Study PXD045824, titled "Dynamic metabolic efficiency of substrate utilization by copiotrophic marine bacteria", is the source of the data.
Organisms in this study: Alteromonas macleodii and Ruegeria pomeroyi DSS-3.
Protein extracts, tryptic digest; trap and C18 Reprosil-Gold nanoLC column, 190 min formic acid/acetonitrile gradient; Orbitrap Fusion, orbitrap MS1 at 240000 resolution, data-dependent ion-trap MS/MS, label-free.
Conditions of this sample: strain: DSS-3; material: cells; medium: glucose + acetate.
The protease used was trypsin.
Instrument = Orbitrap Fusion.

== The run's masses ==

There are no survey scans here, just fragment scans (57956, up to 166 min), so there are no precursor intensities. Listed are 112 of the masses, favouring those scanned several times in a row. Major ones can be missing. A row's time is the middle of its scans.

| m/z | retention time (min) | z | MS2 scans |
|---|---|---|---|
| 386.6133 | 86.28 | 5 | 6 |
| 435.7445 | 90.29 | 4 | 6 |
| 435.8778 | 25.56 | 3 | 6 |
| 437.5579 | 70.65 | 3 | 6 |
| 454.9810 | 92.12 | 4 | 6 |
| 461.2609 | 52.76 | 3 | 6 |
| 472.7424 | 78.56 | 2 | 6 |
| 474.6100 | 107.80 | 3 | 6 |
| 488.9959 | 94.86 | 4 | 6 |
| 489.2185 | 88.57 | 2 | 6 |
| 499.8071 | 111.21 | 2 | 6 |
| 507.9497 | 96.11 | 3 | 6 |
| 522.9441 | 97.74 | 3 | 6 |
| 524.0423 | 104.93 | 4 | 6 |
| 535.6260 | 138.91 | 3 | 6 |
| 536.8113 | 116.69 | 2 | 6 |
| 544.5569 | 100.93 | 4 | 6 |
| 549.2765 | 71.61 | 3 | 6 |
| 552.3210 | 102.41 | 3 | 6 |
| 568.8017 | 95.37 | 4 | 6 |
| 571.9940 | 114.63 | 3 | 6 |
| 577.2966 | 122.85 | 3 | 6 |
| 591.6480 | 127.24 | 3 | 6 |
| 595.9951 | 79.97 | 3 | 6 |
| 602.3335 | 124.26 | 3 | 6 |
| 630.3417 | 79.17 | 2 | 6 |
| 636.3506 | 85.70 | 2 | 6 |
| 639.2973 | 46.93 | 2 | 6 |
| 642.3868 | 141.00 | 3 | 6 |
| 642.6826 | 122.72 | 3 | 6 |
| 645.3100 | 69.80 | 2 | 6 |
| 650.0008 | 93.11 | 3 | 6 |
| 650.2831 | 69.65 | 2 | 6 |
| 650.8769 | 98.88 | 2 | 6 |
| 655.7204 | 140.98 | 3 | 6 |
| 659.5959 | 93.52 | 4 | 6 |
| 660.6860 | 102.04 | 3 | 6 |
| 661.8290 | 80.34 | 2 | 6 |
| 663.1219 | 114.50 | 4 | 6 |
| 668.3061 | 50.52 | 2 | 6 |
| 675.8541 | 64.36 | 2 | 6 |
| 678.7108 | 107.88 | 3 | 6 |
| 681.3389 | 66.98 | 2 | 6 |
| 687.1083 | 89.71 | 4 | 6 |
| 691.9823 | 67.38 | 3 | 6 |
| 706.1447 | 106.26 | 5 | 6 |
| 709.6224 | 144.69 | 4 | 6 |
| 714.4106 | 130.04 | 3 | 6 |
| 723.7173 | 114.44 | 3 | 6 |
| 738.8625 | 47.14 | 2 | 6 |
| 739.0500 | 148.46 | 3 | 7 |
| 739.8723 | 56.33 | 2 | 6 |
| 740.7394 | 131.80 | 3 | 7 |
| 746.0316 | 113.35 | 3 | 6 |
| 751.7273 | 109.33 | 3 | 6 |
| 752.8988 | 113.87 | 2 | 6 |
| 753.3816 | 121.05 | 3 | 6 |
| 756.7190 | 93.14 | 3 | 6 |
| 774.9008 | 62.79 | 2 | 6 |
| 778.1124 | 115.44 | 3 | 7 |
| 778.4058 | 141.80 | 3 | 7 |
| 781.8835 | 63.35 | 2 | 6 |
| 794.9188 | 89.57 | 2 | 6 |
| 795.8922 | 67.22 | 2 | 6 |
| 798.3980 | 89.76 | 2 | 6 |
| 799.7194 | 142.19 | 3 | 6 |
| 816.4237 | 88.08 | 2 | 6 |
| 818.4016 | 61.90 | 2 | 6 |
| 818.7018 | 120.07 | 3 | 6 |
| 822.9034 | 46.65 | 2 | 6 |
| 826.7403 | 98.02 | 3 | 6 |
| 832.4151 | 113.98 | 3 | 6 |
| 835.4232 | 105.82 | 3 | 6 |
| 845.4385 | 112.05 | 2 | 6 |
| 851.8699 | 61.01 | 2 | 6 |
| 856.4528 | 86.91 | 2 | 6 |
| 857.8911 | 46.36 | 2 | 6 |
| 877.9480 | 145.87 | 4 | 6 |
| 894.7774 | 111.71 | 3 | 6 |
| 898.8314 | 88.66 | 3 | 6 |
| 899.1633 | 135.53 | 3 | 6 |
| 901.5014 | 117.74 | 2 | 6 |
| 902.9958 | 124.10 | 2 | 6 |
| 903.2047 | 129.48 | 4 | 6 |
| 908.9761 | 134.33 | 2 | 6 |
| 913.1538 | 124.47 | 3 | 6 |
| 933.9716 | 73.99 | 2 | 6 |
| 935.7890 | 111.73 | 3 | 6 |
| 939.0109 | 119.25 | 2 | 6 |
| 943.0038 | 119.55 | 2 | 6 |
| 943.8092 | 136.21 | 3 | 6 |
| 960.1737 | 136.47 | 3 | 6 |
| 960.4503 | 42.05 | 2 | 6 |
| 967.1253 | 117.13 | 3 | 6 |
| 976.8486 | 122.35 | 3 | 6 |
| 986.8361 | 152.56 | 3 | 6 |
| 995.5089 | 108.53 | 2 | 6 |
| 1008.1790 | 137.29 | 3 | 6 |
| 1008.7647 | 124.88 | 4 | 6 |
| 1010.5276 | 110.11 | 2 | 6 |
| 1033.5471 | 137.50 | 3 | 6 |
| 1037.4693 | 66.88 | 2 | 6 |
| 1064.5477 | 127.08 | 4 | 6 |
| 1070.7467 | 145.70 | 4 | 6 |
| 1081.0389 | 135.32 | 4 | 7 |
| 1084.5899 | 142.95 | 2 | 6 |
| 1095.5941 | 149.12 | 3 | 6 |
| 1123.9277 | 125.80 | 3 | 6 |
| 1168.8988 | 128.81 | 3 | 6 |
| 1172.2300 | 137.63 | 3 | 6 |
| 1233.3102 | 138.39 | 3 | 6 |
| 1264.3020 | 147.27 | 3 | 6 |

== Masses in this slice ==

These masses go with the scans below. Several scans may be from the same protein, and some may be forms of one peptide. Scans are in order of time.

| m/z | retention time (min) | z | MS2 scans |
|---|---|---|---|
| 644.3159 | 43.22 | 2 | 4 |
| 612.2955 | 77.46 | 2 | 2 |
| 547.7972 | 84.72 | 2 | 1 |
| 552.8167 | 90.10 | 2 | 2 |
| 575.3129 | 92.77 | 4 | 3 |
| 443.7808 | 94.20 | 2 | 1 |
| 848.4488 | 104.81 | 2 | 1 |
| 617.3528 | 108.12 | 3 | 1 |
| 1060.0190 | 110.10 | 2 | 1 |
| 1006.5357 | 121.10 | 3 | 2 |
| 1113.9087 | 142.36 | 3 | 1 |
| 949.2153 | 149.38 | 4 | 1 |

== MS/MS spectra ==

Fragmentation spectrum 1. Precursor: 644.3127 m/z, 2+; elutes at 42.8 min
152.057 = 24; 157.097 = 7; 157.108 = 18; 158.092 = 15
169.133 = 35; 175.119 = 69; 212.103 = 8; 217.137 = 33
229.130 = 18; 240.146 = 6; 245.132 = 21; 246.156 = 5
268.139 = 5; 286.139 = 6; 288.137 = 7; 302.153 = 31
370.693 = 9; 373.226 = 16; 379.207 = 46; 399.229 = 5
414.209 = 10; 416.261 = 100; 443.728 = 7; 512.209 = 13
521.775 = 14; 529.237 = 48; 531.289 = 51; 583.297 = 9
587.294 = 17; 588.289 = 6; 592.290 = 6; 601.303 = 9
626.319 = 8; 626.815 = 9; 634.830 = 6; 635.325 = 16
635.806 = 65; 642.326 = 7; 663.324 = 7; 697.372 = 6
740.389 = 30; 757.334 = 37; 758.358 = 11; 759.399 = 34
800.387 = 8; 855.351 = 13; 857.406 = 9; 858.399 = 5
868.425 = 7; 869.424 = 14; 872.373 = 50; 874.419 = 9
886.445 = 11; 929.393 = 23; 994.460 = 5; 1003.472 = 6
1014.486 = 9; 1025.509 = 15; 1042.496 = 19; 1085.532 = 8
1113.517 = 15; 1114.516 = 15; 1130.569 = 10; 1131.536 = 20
Identified fragments:
y1: 175.119
y2: 246.156
y4: 416.261
y5: 531.289
y7: 759.399
y8: 874.419
y9: 1003.472
y10: 1131.536
b3: 414.209
b4: 529.237
b5: 642.326
b7: 872.373
b8: 929.393
b10: 1113.517
y1-H2O: 157.108
y1-NH3: 158.092
y2-NH3: 229.130
y8-NH3: 857.406
b2-NH3: 268.139
b4-NH3: 512.209
b7-NH3: 855.351
precursor-NH3++: 635.806
internal DGI: 286.139
b10 isotope: 1114.516
Peptide call: RQEDLDDGIAR
Probability: 90%
Runners-up: -
From: Peptidase, M20/M25/M40 family (SPO1215, Q5LU43)

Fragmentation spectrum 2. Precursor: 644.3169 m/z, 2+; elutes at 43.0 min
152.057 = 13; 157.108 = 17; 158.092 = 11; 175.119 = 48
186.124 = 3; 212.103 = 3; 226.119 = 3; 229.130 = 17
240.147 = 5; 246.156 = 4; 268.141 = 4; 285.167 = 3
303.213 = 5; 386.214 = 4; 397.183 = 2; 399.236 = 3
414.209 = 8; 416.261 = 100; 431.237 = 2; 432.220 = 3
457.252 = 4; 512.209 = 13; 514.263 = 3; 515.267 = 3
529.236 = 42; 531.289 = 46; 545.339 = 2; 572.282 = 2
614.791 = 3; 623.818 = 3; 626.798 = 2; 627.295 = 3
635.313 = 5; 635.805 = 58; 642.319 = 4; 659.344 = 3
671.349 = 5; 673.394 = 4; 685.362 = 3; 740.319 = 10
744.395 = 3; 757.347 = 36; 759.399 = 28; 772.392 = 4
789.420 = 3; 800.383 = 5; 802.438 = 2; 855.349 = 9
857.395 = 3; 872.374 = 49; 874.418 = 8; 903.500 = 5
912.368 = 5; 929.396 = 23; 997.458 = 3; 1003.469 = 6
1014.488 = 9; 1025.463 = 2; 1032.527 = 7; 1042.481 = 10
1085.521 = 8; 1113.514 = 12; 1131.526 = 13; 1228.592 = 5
Same precursor as scan 1 and at about the same time. Recurring here: scan 1's y1, y2, y4, y5, y7, y8, y9 and y10.
Identified fragments:
y1: 175.119
y2: 246.156
y4: 416.261
y5: 531.289
y7: 759.399
y8: 874.418
y9: 1003.469
y10: 1131.526
b2: 285.167
b3: 414.209
b4: 529.236
b5: 642.319
b6: 757.347
b7: 872.374
b8: 929.396
b9: 1042.481
b10: 1113.514
y1-H2O: 157.108
y1-NH3: 158.092
y2-NH3: 229.130
y4-NH3: 399.236
y5-NH3: 514.263
y8-NH3: 857.395
b2-NH3: 268.141
b3-NH3: 397.183
b4-NH3: 512.209
b6-NH3: 740.319
b7-NH3: 855.349
b8-NH3: 912.368
a3: 386.214
a9: 1014.488
a10: 1085.521
precursor-H2O++: 635.313
precursor-NH3++: 635.805
Peptide call: RQEDLDDGIAR
Probability: 99%
Runners-up: -
From: Peptidase, M20/M25/M40 family (SPO1215, Q5LU43)

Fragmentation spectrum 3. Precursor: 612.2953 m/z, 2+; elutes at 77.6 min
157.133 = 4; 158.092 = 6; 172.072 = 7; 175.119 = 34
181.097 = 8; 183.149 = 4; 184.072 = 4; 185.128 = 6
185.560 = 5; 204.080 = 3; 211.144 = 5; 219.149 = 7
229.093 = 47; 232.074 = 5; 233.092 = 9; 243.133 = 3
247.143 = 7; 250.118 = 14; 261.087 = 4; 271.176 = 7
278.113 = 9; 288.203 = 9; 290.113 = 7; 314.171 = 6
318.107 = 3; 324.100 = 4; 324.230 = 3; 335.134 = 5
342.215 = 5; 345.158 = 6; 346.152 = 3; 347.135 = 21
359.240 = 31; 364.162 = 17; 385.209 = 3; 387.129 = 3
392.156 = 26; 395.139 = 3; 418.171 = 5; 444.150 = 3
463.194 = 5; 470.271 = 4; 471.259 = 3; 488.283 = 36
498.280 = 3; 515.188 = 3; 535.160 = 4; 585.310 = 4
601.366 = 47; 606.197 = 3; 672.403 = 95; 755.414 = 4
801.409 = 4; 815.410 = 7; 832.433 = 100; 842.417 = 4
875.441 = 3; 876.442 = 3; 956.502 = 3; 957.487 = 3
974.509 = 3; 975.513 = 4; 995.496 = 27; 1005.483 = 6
Identified fragments:
y1: 175.119
y2: 288.203
y3: 359.240
y4: 488.283
y5: 601.366
y6: 672.403
y7: 832.433
y8: 995.496
b3: 229.093
b4: 392.156
y1-NH3: 158.092
y2-NH3: 271.176
y3-NH3: 342.215
y4-H2O: 470.271
y4-NH3: 471.259
y7-NH3: 815.410
b5-NH3: 535.160
b6-NH3: 606.197
a4: 364.162
internal AL-CO: 157.133
internal GN: 172.072
internal AL: 185.128
internal C(cam)A-CO: 204.080
internal C(cam)A: 232.074
internal LE: 243.133
internal NY-CO: 250.118
internal NY: 278.113
internal ALE: 314.171
internal YC(cam): 324.100
internal GNY: 335.134
internal C(cam)AL: 345.158
internal ALEA: 385.209
internal YC(cam)A: 395.139
Peptide call: GGNYC(cam)ALEALR
Probability: 99%
Runners-up: -
From: Peptidase, M20/M25/M40 family (SPO1215, Q5LU43)

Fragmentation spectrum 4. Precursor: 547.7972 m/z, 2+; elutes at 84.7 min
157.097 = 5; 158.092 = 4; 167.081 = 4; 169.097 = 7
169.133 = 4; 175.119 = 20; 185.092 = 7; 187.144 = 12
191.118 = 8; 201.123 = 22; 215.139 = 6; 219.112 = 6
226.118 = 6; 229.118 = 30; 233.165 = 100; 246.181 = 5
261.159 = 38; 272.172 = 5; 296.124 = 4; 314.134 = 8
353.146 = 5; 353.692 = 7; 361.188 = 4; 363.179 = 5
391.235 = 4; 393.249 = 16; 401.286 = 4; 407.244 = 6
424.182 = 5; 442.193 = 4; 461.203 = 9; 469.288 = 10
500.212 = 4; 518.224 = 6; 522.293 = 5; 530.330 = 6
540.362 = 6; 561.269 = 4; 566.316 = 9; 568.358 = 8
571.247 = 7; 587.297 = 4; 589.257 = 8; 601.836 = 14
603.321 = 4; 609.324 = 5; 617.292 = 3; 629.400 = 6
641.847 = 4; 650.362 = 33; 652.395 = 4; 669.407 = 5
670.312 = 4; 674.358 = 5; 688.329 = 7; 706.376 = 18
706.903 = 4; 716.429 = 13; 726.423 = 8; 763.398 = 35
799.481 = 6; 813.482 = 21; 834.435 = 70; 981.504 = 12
Identified fragments:
y2: 246.181
y3: 393.249
y4: 522.293
y5: 609.324
y6: 706.376
y6++: 353.692
y7: 763.398
y8: 834.435
y9: 981.504
b2: 261.159
a2: 233.165
internal PS-CO: 157.097
internal PS-H2O: 167.081
internal PS: 185.092
internal FA-CO: 191.118
internal FA: 219.112
internal AGP: 226.118
internal PSE-H2O: 296.124
internal PSE: 314.134
internal PSEF: 461.203
Peptide call: LFAGPSEFVK
Probability: 99%
Runners-up: -
From: Probable GTP-binding protein EngB (engB, Q5LW13)

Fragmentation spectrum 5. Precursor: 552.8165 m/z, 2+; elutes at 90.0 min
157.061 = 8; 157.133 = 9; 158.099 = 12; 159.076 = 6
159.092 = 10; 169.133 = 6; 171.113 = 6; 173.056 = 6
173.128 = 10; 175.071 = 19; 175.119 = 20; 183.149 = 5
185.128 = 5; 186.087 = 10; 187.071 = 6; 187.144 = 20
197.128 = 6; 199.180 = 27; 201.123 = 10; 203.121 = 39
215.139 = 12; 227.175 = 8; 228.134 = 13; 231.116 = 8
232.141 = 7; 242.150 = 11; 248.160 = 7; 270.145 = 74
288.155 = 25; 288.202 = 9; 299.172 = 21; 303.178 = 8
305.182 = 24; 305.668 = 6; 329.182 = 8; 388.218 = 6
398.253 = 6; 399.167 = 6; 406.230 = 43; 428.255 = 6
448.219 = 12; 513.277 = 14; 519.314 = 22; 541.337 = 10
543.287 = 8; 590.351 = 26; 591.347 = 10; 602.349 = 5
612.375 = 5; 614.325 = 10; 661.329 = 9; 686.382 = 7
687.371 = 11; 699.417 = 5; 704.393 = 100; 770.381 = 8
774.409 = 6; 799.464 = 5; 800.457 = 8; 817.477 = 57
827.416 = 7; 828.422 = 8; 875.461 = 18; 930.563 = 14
Identified fragments:
y2: 248.160
y3: 305.182
y4: 406.230
y5: 519.314
y6: 590.351
y7: 704.393
y8: 817.477
y9: 930.563
b2: 175.071
b3: 288.155
b8: 800.457
y4-H2O: 388.218
y7-H2O: 686.382
y7-NH3: 687.371
y8-H2O: 799.464
b2-H2O: 157.061
b3-H2O: 270.145
internal AL-CO: 157.133
internal TG: 159.076
internal SL-CO: 173.128
internal AL: 185.128
internal NA: 186.087
internal LT-CO: 187.144
internal LT-H2O: 197.128
internal LI-CO: 199.180
internal SL: 201.123
internal LT: 215.139
internal LI: 227.175
internal IN: 228.134
internal INA: 299.172
Peptide call: SSLINALTGTK
Probability: 99%
Runners-up: -
From: Probable GTP-binding protein EngB (engB, Q5LW13)

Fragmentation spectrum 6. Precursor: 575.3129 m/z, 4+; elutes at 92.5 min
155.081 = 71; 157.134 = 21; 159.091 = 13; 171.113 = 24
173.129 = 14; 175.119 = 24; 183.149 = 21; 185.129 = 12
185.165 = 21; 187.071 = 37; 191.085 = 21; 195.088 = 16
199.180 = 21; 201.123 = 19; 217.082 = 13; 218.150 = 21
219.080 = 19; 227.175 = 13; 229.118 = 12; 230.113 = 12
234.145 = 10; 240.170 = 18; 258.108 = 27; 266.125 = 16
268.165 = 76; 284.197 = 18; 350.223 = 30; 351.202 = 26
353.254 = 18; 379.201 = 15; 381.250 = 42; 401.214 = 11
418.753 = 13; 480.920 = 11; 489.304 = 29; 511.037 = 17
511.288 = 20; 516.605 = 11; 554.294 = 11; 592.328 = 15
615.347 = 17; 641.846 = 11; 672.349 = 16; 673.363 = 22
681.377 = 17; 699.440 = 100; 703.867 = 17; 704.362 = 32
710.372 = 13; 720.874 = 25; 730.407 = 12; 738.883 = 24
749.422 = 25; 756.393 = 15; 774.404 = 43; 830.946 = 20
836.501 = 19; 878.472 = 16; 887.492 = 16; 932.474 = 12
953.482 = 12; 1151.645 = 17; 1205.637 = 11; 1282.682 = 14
Identified fragments:
y2: 218.150
y5: 489.304
y7: 699.440
y7++: 350.223
y8: 836.501
y8++: 418.753
y11: 1151.645
y12: 1282.682
y12++: 641.846
y13++: 710.372
y14++: 738.883
y15++: 774.404
y15+++: 516.605
y16++: 830.946
y16+++: 554.294
y17++: 887.492
y20++++: 511.037
b3: 258.108
y2-NH3: 201.123
a3: 230.113
internal AGH: 266.125
internal PGI: 268.165
internal GIL: 284.197
internal PGIL: 381.250
y20++++ isotope: 511.288
Peptide call: AGEPGILIAGHMDTVHPIGTLAK
Probability: 99%
Runners-up: -
From: Peptidase, M20/M25/M40 family (SPO1215, Q5LU43)

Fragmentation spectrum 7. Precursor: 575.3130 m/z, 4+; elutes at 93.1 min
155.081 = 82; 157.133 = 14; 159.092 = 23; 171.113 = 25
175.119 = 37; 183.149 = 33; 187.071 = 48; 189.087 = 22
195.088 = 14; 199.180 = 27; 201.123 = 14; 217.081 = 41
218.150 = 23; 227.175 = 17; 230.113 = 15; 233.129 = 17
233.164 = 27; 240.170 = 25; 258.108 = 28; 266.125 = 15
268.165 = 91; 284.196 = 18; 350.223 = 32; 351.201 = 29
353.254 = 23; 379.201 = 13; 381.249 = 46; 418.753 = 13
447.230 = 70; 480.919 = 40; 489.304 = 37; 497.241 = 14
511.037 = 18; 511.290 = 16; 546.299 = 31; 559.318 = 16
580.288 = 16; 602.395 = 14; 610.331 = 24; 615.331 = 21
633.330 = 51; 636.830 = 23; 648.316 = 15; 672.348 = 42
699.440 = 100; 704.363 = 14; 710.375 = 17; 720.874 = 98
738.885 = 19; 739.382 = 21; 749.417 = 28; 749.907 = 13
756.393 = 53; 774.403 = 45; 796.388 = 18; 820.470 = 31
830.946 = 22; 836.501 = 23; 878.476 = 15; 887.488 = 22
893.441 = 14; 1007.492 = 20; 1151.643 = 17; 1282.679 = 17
Same precursor as scan 6. Shared peaks include scan 6's y11, y12, y13++, y14++, y15++, y16++, y17++ and y20++++.
Identified fragments:
y2: 218.150
y5: 489.304
y7: 699.440
y7++: 350.223
y8: 836.501
y8++: 418.753
y11: 1151.643
y12: 1282.679
y13++: 710.375
y14++: 738.885
y15++: 774.403
y16++: 830.946
y17++: 887.488
y20++++: 511.037
b3: 258.108
y2-NH3: 201.123
y12-NH3++: 633.330
y17-H2O++: 878.476
a3: 230.113
internal AGH: 266.125
internal PGI: 268.165
internal GIL: 284.196
internal PGIL: 381.249
y20++++ isotope: 511.290
y14++ isotope: 739.382
Peptide call: AGEPGILIAGHMDTVHPIGTLAK
Probability: 99%
Runners-up: -
From: Peptidase, M20/M25/M40 family (SPO1215, Q5LU43)

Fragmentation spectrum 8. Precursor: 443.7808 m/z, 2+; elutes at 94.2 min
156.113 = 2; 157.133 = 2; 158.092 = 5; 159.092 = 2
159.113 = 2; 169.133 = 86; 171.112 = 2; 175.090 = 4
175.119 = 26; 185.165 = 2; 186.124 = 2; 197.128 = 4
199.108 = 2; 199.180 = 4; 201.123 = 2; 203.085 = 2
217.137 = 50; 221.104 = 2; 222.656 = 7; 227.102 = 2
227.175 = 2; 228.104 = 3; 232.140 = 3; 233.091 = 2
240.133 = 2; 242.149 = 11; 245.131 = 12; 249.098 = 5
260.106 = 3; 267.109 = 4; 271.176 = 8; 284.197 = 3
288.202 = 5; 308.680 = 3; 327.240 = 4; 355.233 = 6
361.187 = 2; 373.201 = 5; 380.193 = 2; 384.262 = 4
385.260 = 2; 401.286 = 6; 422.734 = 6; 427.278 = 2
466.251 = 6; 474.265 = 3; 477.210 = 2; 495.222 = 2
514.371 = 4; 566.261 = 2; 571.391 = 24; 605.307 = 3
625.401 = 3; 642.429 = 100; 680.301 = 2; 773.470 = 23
Identified fragments:
y1: 175.119
y2: 288.202
y3: 401.286
y4: 514.371
y5: 571.391
y6: 642.429
y7: 773.470
b2: 245.131
y1-NH3: 158.092
y2-NH3: 271.176
y3-NH3: 384.262
y6-NH3: 625.401
a2: 217.137
internal GL: 171.112
internal MA-CO: 175.090
internal LL-CO: 199.180
internal MA: 203.085
internal LL: 227.175
internal AGL: 242.149
internal MAG: 260.106
internal GLL: 284.197
internal AGLL: 355.233
Peptide call: LMAGLLLR
Probability: 99%
Runners-up: -
From: Peptidase, M20/M25/M40 family (SPO1215, Q5LU43)

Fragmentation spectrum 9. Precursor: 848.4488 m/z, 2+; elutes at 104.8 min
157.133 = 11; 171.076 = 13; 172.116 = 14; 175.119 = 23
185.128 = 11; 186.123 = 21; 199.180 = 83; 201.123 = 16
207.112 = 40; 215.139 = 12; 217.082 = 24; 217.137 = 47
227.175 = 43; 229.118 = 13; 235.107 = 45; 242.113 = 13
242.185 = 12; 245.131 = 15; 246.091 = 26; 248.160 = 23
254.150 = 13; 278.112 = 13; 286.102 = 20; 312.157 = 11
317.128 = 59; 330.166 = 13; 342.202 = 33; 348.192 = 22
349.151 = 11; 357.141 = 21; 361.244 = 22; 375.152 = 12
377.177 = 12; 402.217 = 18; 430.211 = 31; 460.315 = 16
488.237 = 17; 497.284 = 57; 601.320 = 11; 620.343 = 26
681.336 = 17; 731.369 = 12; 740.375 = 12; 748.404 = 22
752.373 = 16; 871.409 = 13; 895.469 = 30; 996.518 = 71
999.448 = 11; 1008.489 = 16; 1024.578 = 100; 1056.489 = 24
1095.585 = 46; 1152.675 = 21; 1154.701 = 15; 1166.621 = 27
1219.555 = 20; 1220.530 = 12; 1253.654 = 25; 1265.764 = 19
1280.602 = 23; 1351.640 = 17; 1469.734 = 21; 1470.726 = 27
Identified fragments:
y2: 248.160
y3: 361.244
y4: 460.315
y5: 620.343
y6: 748.404
y7: 895.469
y8: 996.518
y9: 1095.585
y10: 1166.621
y11: 1253.654
y13: 1469.734
b2: 227.175
b3: 342.202
b6: 601.320
y6-NH3: 731.369
b11-NH3: 1219.555
a2: 199.180
internal LDT-H2O: 312.157
internal LDT: 330.166
internal VTF: 348.192
internal DTSA: 375.152
y13 isotope: 1470.726
Peptide call: LLDTSAVTFQC(cam)VLTK
Probability: 99%
Runners-up: -
From: Probable GTP-binding protein EngB (engB, Q5LW13)

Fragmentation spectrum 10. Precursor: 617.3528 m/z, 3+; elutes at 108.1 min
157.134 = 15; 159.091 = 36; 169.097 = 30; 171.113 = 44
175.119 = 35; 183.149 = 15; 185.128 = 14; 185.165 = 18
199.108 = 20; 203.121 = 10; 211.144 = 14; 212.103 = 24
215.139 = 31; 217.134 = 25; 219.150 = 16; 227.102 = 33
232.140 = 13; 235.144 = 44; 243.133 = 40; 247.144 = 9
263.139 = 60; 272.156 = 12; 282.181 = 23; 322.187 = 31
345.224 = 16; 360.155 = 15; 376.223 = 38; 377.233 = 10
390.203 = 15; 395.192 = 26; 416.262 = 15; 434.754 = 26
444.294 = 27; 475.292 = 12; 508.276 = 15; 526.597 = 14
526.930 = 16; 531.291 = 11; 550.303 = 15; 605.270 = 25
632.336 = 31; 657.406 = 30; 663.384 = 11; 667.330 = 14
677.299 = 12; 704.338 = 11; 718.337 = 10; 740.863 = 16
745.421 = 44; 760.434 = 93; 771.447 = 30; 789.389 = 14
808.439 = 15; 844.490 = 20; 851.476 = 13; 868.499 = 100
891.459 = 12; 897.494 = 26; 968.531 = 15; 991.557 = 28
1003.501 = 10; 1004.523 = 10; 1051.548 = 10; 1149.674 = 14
Identified fragments:
y1: 175.119
y2: 232.140
y3: 345.224
y4: 444.294
y7: 657.406
y8: 771.447
y9: 868.499
y9++: 434.754
y12: 1149.674
b2: 263.139
b3: 376.223
b4: 475.292
a2: 235.144
internal PAL: 282.181
internal PEPA: 395.192
internal PEPAL: 508.276
Peptide call: YVLVPEPALPNGGVVIGR
Probability: 99%
Runners-up: -
From: Peptidase, M20/M25/M40 family (SPO1215, Q5LU43)
Probably co-isolated: GITPFDSYAHPLVEFR [z=3] - b2 171.113, y2 322.187, y5 663.384, b7 718.337, y6 760.434, y7 897.494, y8 968.531

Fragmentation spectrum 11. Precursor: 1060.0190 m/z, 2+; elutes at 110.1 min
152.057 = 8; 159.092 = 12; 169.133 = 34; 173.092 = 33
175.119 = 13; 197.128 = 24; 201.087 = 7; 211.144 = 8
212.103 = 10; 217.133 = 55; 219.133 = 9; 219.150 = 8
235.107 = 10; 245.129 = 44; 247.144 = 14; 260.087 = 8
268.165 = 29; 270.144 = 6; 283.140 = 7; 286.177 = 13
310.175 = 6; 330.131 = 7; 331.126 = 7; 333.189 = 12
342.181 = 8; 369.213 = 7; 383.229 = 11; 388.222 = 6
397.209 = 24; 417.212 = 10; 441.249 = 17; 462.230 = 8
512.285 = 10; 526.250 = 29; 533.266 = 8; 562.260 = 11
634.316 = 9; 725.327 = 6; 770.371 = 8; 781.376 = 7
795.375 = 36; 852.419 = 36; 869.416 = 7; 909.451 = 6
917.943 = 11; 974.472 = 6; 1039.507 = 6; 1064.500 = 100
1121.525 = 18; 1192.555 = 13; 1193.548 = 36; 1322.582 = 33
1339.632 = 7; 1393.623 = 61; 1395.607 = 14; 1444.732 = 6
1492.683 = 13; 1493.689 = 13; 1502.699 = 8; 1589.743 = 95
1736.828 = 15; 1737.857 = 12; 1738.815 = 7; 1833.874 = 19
Identified fragments:
y1: 175.119
y3: 333.189
y4: 462.230
y5: 533.266
y6: 634.316
y7: 781.376
y8: 852.419
y10: 1064.500
y11: 1193.548
y12: 1322.582
y13: 1393.623
y14: 1492.683
y15: 1589.743
y15++: 795.375
y16: 1736.828
y17: 1833.874
b2: 173.092
b3: 286.177
b4: 383.229
b3-H2O: 268.165
b5-H2O: 512.285
internal PV-CO: 169.133
internal PV: 197.128
internal AE: 201.087
internal LP: 211.144
internal PF-CO: 217.133
internal PF: 245.129
internal AEE: 330.131
internal PFP: 342.181
internal PVAE: 397.209
internal PFPV: 441.249
internal PVAEE: 526.250
y14 isotope: 1493.689
Peptide call: TALPFPVAEEPDAFTAETGR
Probability: 99%
Runners-up: -
From: Probable GTP-binding protein EngB (engB, Q5LW13)

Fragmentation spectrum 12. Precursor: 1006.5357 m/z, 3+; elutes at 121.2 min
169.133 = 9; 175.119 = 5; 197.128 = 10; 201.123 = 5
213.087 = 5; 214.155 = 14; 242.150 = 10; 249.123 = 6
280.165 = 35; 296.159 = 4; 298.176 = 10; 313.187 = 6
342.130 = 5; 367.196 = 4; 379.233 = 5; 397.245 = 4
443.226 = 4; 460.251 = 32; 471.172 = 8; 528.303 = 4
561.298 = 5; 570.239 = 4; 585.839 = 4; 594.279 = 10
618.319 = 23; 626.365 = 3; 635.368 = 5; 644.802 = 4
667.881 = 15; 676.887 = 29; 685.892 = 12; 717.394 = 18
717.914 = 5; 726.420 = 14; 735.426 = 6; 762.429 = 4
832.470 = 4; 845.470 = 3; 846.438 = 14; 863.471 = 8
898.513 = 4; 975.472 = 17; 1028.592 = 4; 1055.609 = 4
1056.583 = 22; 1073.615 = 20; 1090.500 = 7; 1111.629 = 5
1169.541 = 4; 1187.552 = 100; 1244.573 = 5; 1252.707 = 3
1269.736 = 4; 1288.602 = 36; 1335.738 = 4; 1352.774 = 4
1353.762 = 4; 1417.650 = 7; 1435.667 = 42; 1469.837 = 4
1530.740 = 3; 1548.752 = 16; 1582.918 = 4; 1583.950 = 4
Identified fragments:
y1: 175.119
y4: 460.251
y5: 561.298
y6: 618.319
y7: 717.394
y8: 846.438
y9: 975.472
y10: 1090.500
y11: 1187.552
y11++: 594.279
y12: 1288.602
y12++: 644.802
y13: 1435.667
y14: 1548.752
b2: 242.150
b3: 313.187
b8: 762.429
b9: 863.471
b11: 1073.615
b12++: 585.839
b13: 1269.736
b13++: 635.368
b14++: 685.892
b15: 1469.837
b15++: 735.426
b16: 1582.918
y4-NH3: 443.226
y11-H2O: 1169.541
y13-H2O: 1417.650
y14-H2O: 1530.740
b3-NH3: 296.159
b4-NH3: 367.196
b9-H2O: 845.470
b11-NH3: 1056.583
b11-H2O++: 528.303
b13-NH3: 1252.707
b13-H2O++: 626.365
b14-H2O: 1352.774
b14-NH3: 1353.762
b14-H2O++: 676.887
b15-H2O++: 726.420
a2: 214.155
internal PV-CO: 169.133
internal PV: 197.128
internal VT: 201.123
internal PD: 213.087
internal FT: 249.123
internal PVT-H2O: 280.165
internal PVT: 298.176
internal PDE: 342.130
internal PVTV: 397.245
internal PDEE: 471.172
internal PDEEV: 570.239
Peptide call: QIAAAGLHTPLPVTVLFTPDEEVGTPSTR
Probability: 99%
Runners-up: -
From: Peptidase, M20/M25/M40 family (SPO1215, Q5LU43)

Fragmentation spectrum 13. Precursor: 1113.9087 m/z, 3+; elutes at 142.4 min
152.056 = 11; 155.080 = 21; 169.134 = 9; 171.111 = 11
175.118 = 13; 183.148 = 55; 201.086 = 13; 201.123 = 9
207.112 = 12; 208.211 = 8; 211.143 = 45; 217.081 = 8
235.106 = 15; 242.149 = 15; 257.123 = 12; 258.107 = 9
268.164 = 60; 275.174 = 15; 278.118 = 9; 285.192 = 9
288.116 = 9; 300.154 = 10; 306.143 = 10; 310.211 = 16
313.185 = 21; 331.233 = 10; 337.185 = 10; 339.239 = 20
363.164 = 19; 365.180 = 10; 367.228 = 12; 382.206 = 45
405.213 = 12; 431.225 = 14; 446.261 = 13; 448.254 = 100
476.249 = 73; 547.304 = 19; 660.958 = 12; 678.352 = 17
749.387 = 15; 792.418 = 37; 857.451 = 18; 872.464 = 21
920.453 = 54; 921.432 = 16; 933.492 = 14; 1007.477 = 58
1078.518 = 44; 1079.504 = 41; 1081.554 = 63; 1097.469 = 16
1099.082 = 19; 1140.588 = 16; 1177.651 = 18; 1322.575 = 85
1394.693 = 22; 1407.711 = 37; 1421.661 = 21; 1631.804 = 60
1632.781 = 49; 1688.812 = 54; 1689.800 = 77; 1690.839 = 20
Identified fragments:
y3: 331.233
y4: 446.261
y5: 547.304
y6: 678.352
y7: 749.387
y9: 920.453
y10: 1007.477
y11: 1078.518
y13: 1322.575
y14: 1421.661
y16: 1631.804
y17: 1688.812
b2: 235.106
b3: 306.143
b4: 363.164
b5: 476.249
b9: 857.451
b15-H2O: 1407.711
a2: 207.112
a5: 448.254
internal AGL: 242.149
internal AEG: 258.107
internal GLP: 268.164
internal EGT: 288.116
internal DAL: 300.154
internal PLV: 310.211
internal PIGN: 382.206
internal YAGL: 405.213
Peptide call: AYAGLPIGNPLAEGTLIGPLVDEASGNAMTDALK
Probability: 99%
Runners-up: -
From: aldehyde dehydrogenase (NAD(+)) (aasadh, Q5LX23)

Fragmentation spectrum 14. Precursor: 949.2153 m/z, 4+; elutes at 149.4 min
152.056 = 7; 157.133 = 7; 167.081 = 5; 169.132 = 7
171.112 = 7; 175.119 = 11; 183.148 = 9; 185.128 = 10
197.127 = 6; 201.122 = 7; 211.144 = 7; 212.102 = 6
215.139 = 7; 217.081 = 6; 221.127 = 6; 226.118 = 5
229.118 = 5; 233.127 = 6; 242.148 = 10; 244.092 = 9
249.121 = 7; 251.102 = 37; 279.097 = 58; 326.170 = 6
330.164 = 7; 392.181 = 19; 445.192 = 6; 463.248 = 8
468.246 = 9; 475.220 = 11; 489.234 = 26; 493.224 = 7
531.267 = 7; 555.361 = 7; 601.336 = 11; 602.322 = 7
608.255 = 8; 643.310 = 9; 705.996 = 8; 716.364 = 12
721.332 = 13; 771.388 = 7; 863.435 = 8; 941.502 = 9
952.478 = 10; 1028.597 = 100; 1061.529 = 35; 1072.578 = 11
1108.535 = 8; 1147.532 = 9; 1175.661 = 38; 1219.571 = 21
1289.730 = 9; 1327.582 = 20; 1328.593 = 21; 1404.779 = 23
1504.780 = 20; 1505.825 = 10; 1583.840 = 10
Identified fragments:
y1: 175.119
y6: 601.336
y7: 716.364
y8: 863.435
y10: 1061.529
y10++: 531.267
b4: 489.234
b5: 602.322
b10: 1147.532
a2: 233.127
Peptide call: PYLDLPFDADAMLAGLKPWIEC(cam)ESPTFDAAAVNR
Probability: 60%
Runners-up: -
From: Peptidase, M20/M25/M40 family (SPO1215, Q5LU43), if the peptide is right
Probably co-isolated: DYLTDLFPILELGTSAK [z=2] - b2 279.097, b3 392.181, y5 463.248, b5 608.255, y10 1028.597, y11 1175.661

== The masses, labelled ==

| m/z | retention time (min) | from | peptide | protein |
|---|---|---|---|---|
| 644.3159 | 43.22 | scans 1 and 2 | RQEDLDDGIAR | Peptidase, M20/M25/M40 family (Q5LU43) |
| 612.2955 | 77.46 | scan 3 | GGNYC(cam)ALEALR | Peptidase, M20/M25/M40 family (Q5LU43) |
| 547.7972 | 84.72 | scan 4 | LFAGPSEFVK | engB |
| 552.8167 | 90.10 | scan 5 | SSLINALTGTK | engB |
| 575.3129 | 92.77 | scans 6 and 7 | AGEPGILIAGHMDTVHPIGTLAK | Peptidase, M20/M25/M40 family (Q5LU43) |
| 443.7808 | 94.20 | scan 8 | LMAGLLLR | Peptidase, M20/M25/M40 family (Q5LU43) |
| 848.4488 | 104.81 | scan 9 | LLDTSAVTFQC(cam)VLTK | engB |
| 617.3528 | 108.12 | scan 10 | YVLVPEPALPNGGVVIGR | Peptidase, M20/M25/M40 family (Q5LU43) |
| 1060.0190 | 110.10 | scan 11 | TALPFPVAEEPDAFTAETGR | engB |
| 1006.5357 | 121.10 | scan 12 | QIAAAGLHTPLPVTVLFTPDEEVGTPSTR | Peptidase, M20/M25/M40 family (Q5LU43) |
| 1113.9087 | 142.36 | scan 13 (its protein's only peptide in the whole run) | AYAGLPIGNPLAEGTLIGPLVDEASGNAMTDALK | aasadh (rests on one peptide) |
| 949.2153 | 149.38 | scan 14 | PYLDLPFDADAMLAGLKPWIEC(cam)ESPTFDAAAVNR (uncertain) | Peptidase, M20/M25/M40 family (Q5LU43), if the peptide is right |

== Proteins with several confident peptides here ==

- Scans 1, 2, 3, 6, 7, 8, 10 and 12: 6 peptides of Peptidase, M20/M25/M40 family (SPO1215, Q5LU43). These scans cover residues 72-94, 114-153, 165-182, 258-268 and 367-374 of its 376 residues. Scan 14 may belong here too.
- Scans 4, 5, 9 and 11: 4 peptides of Probable GTP-binding protein EngB (engB, Q5LW13). These scans cover residues 2-21, 23-32, 59-69 and 151-165 of its 217 residues.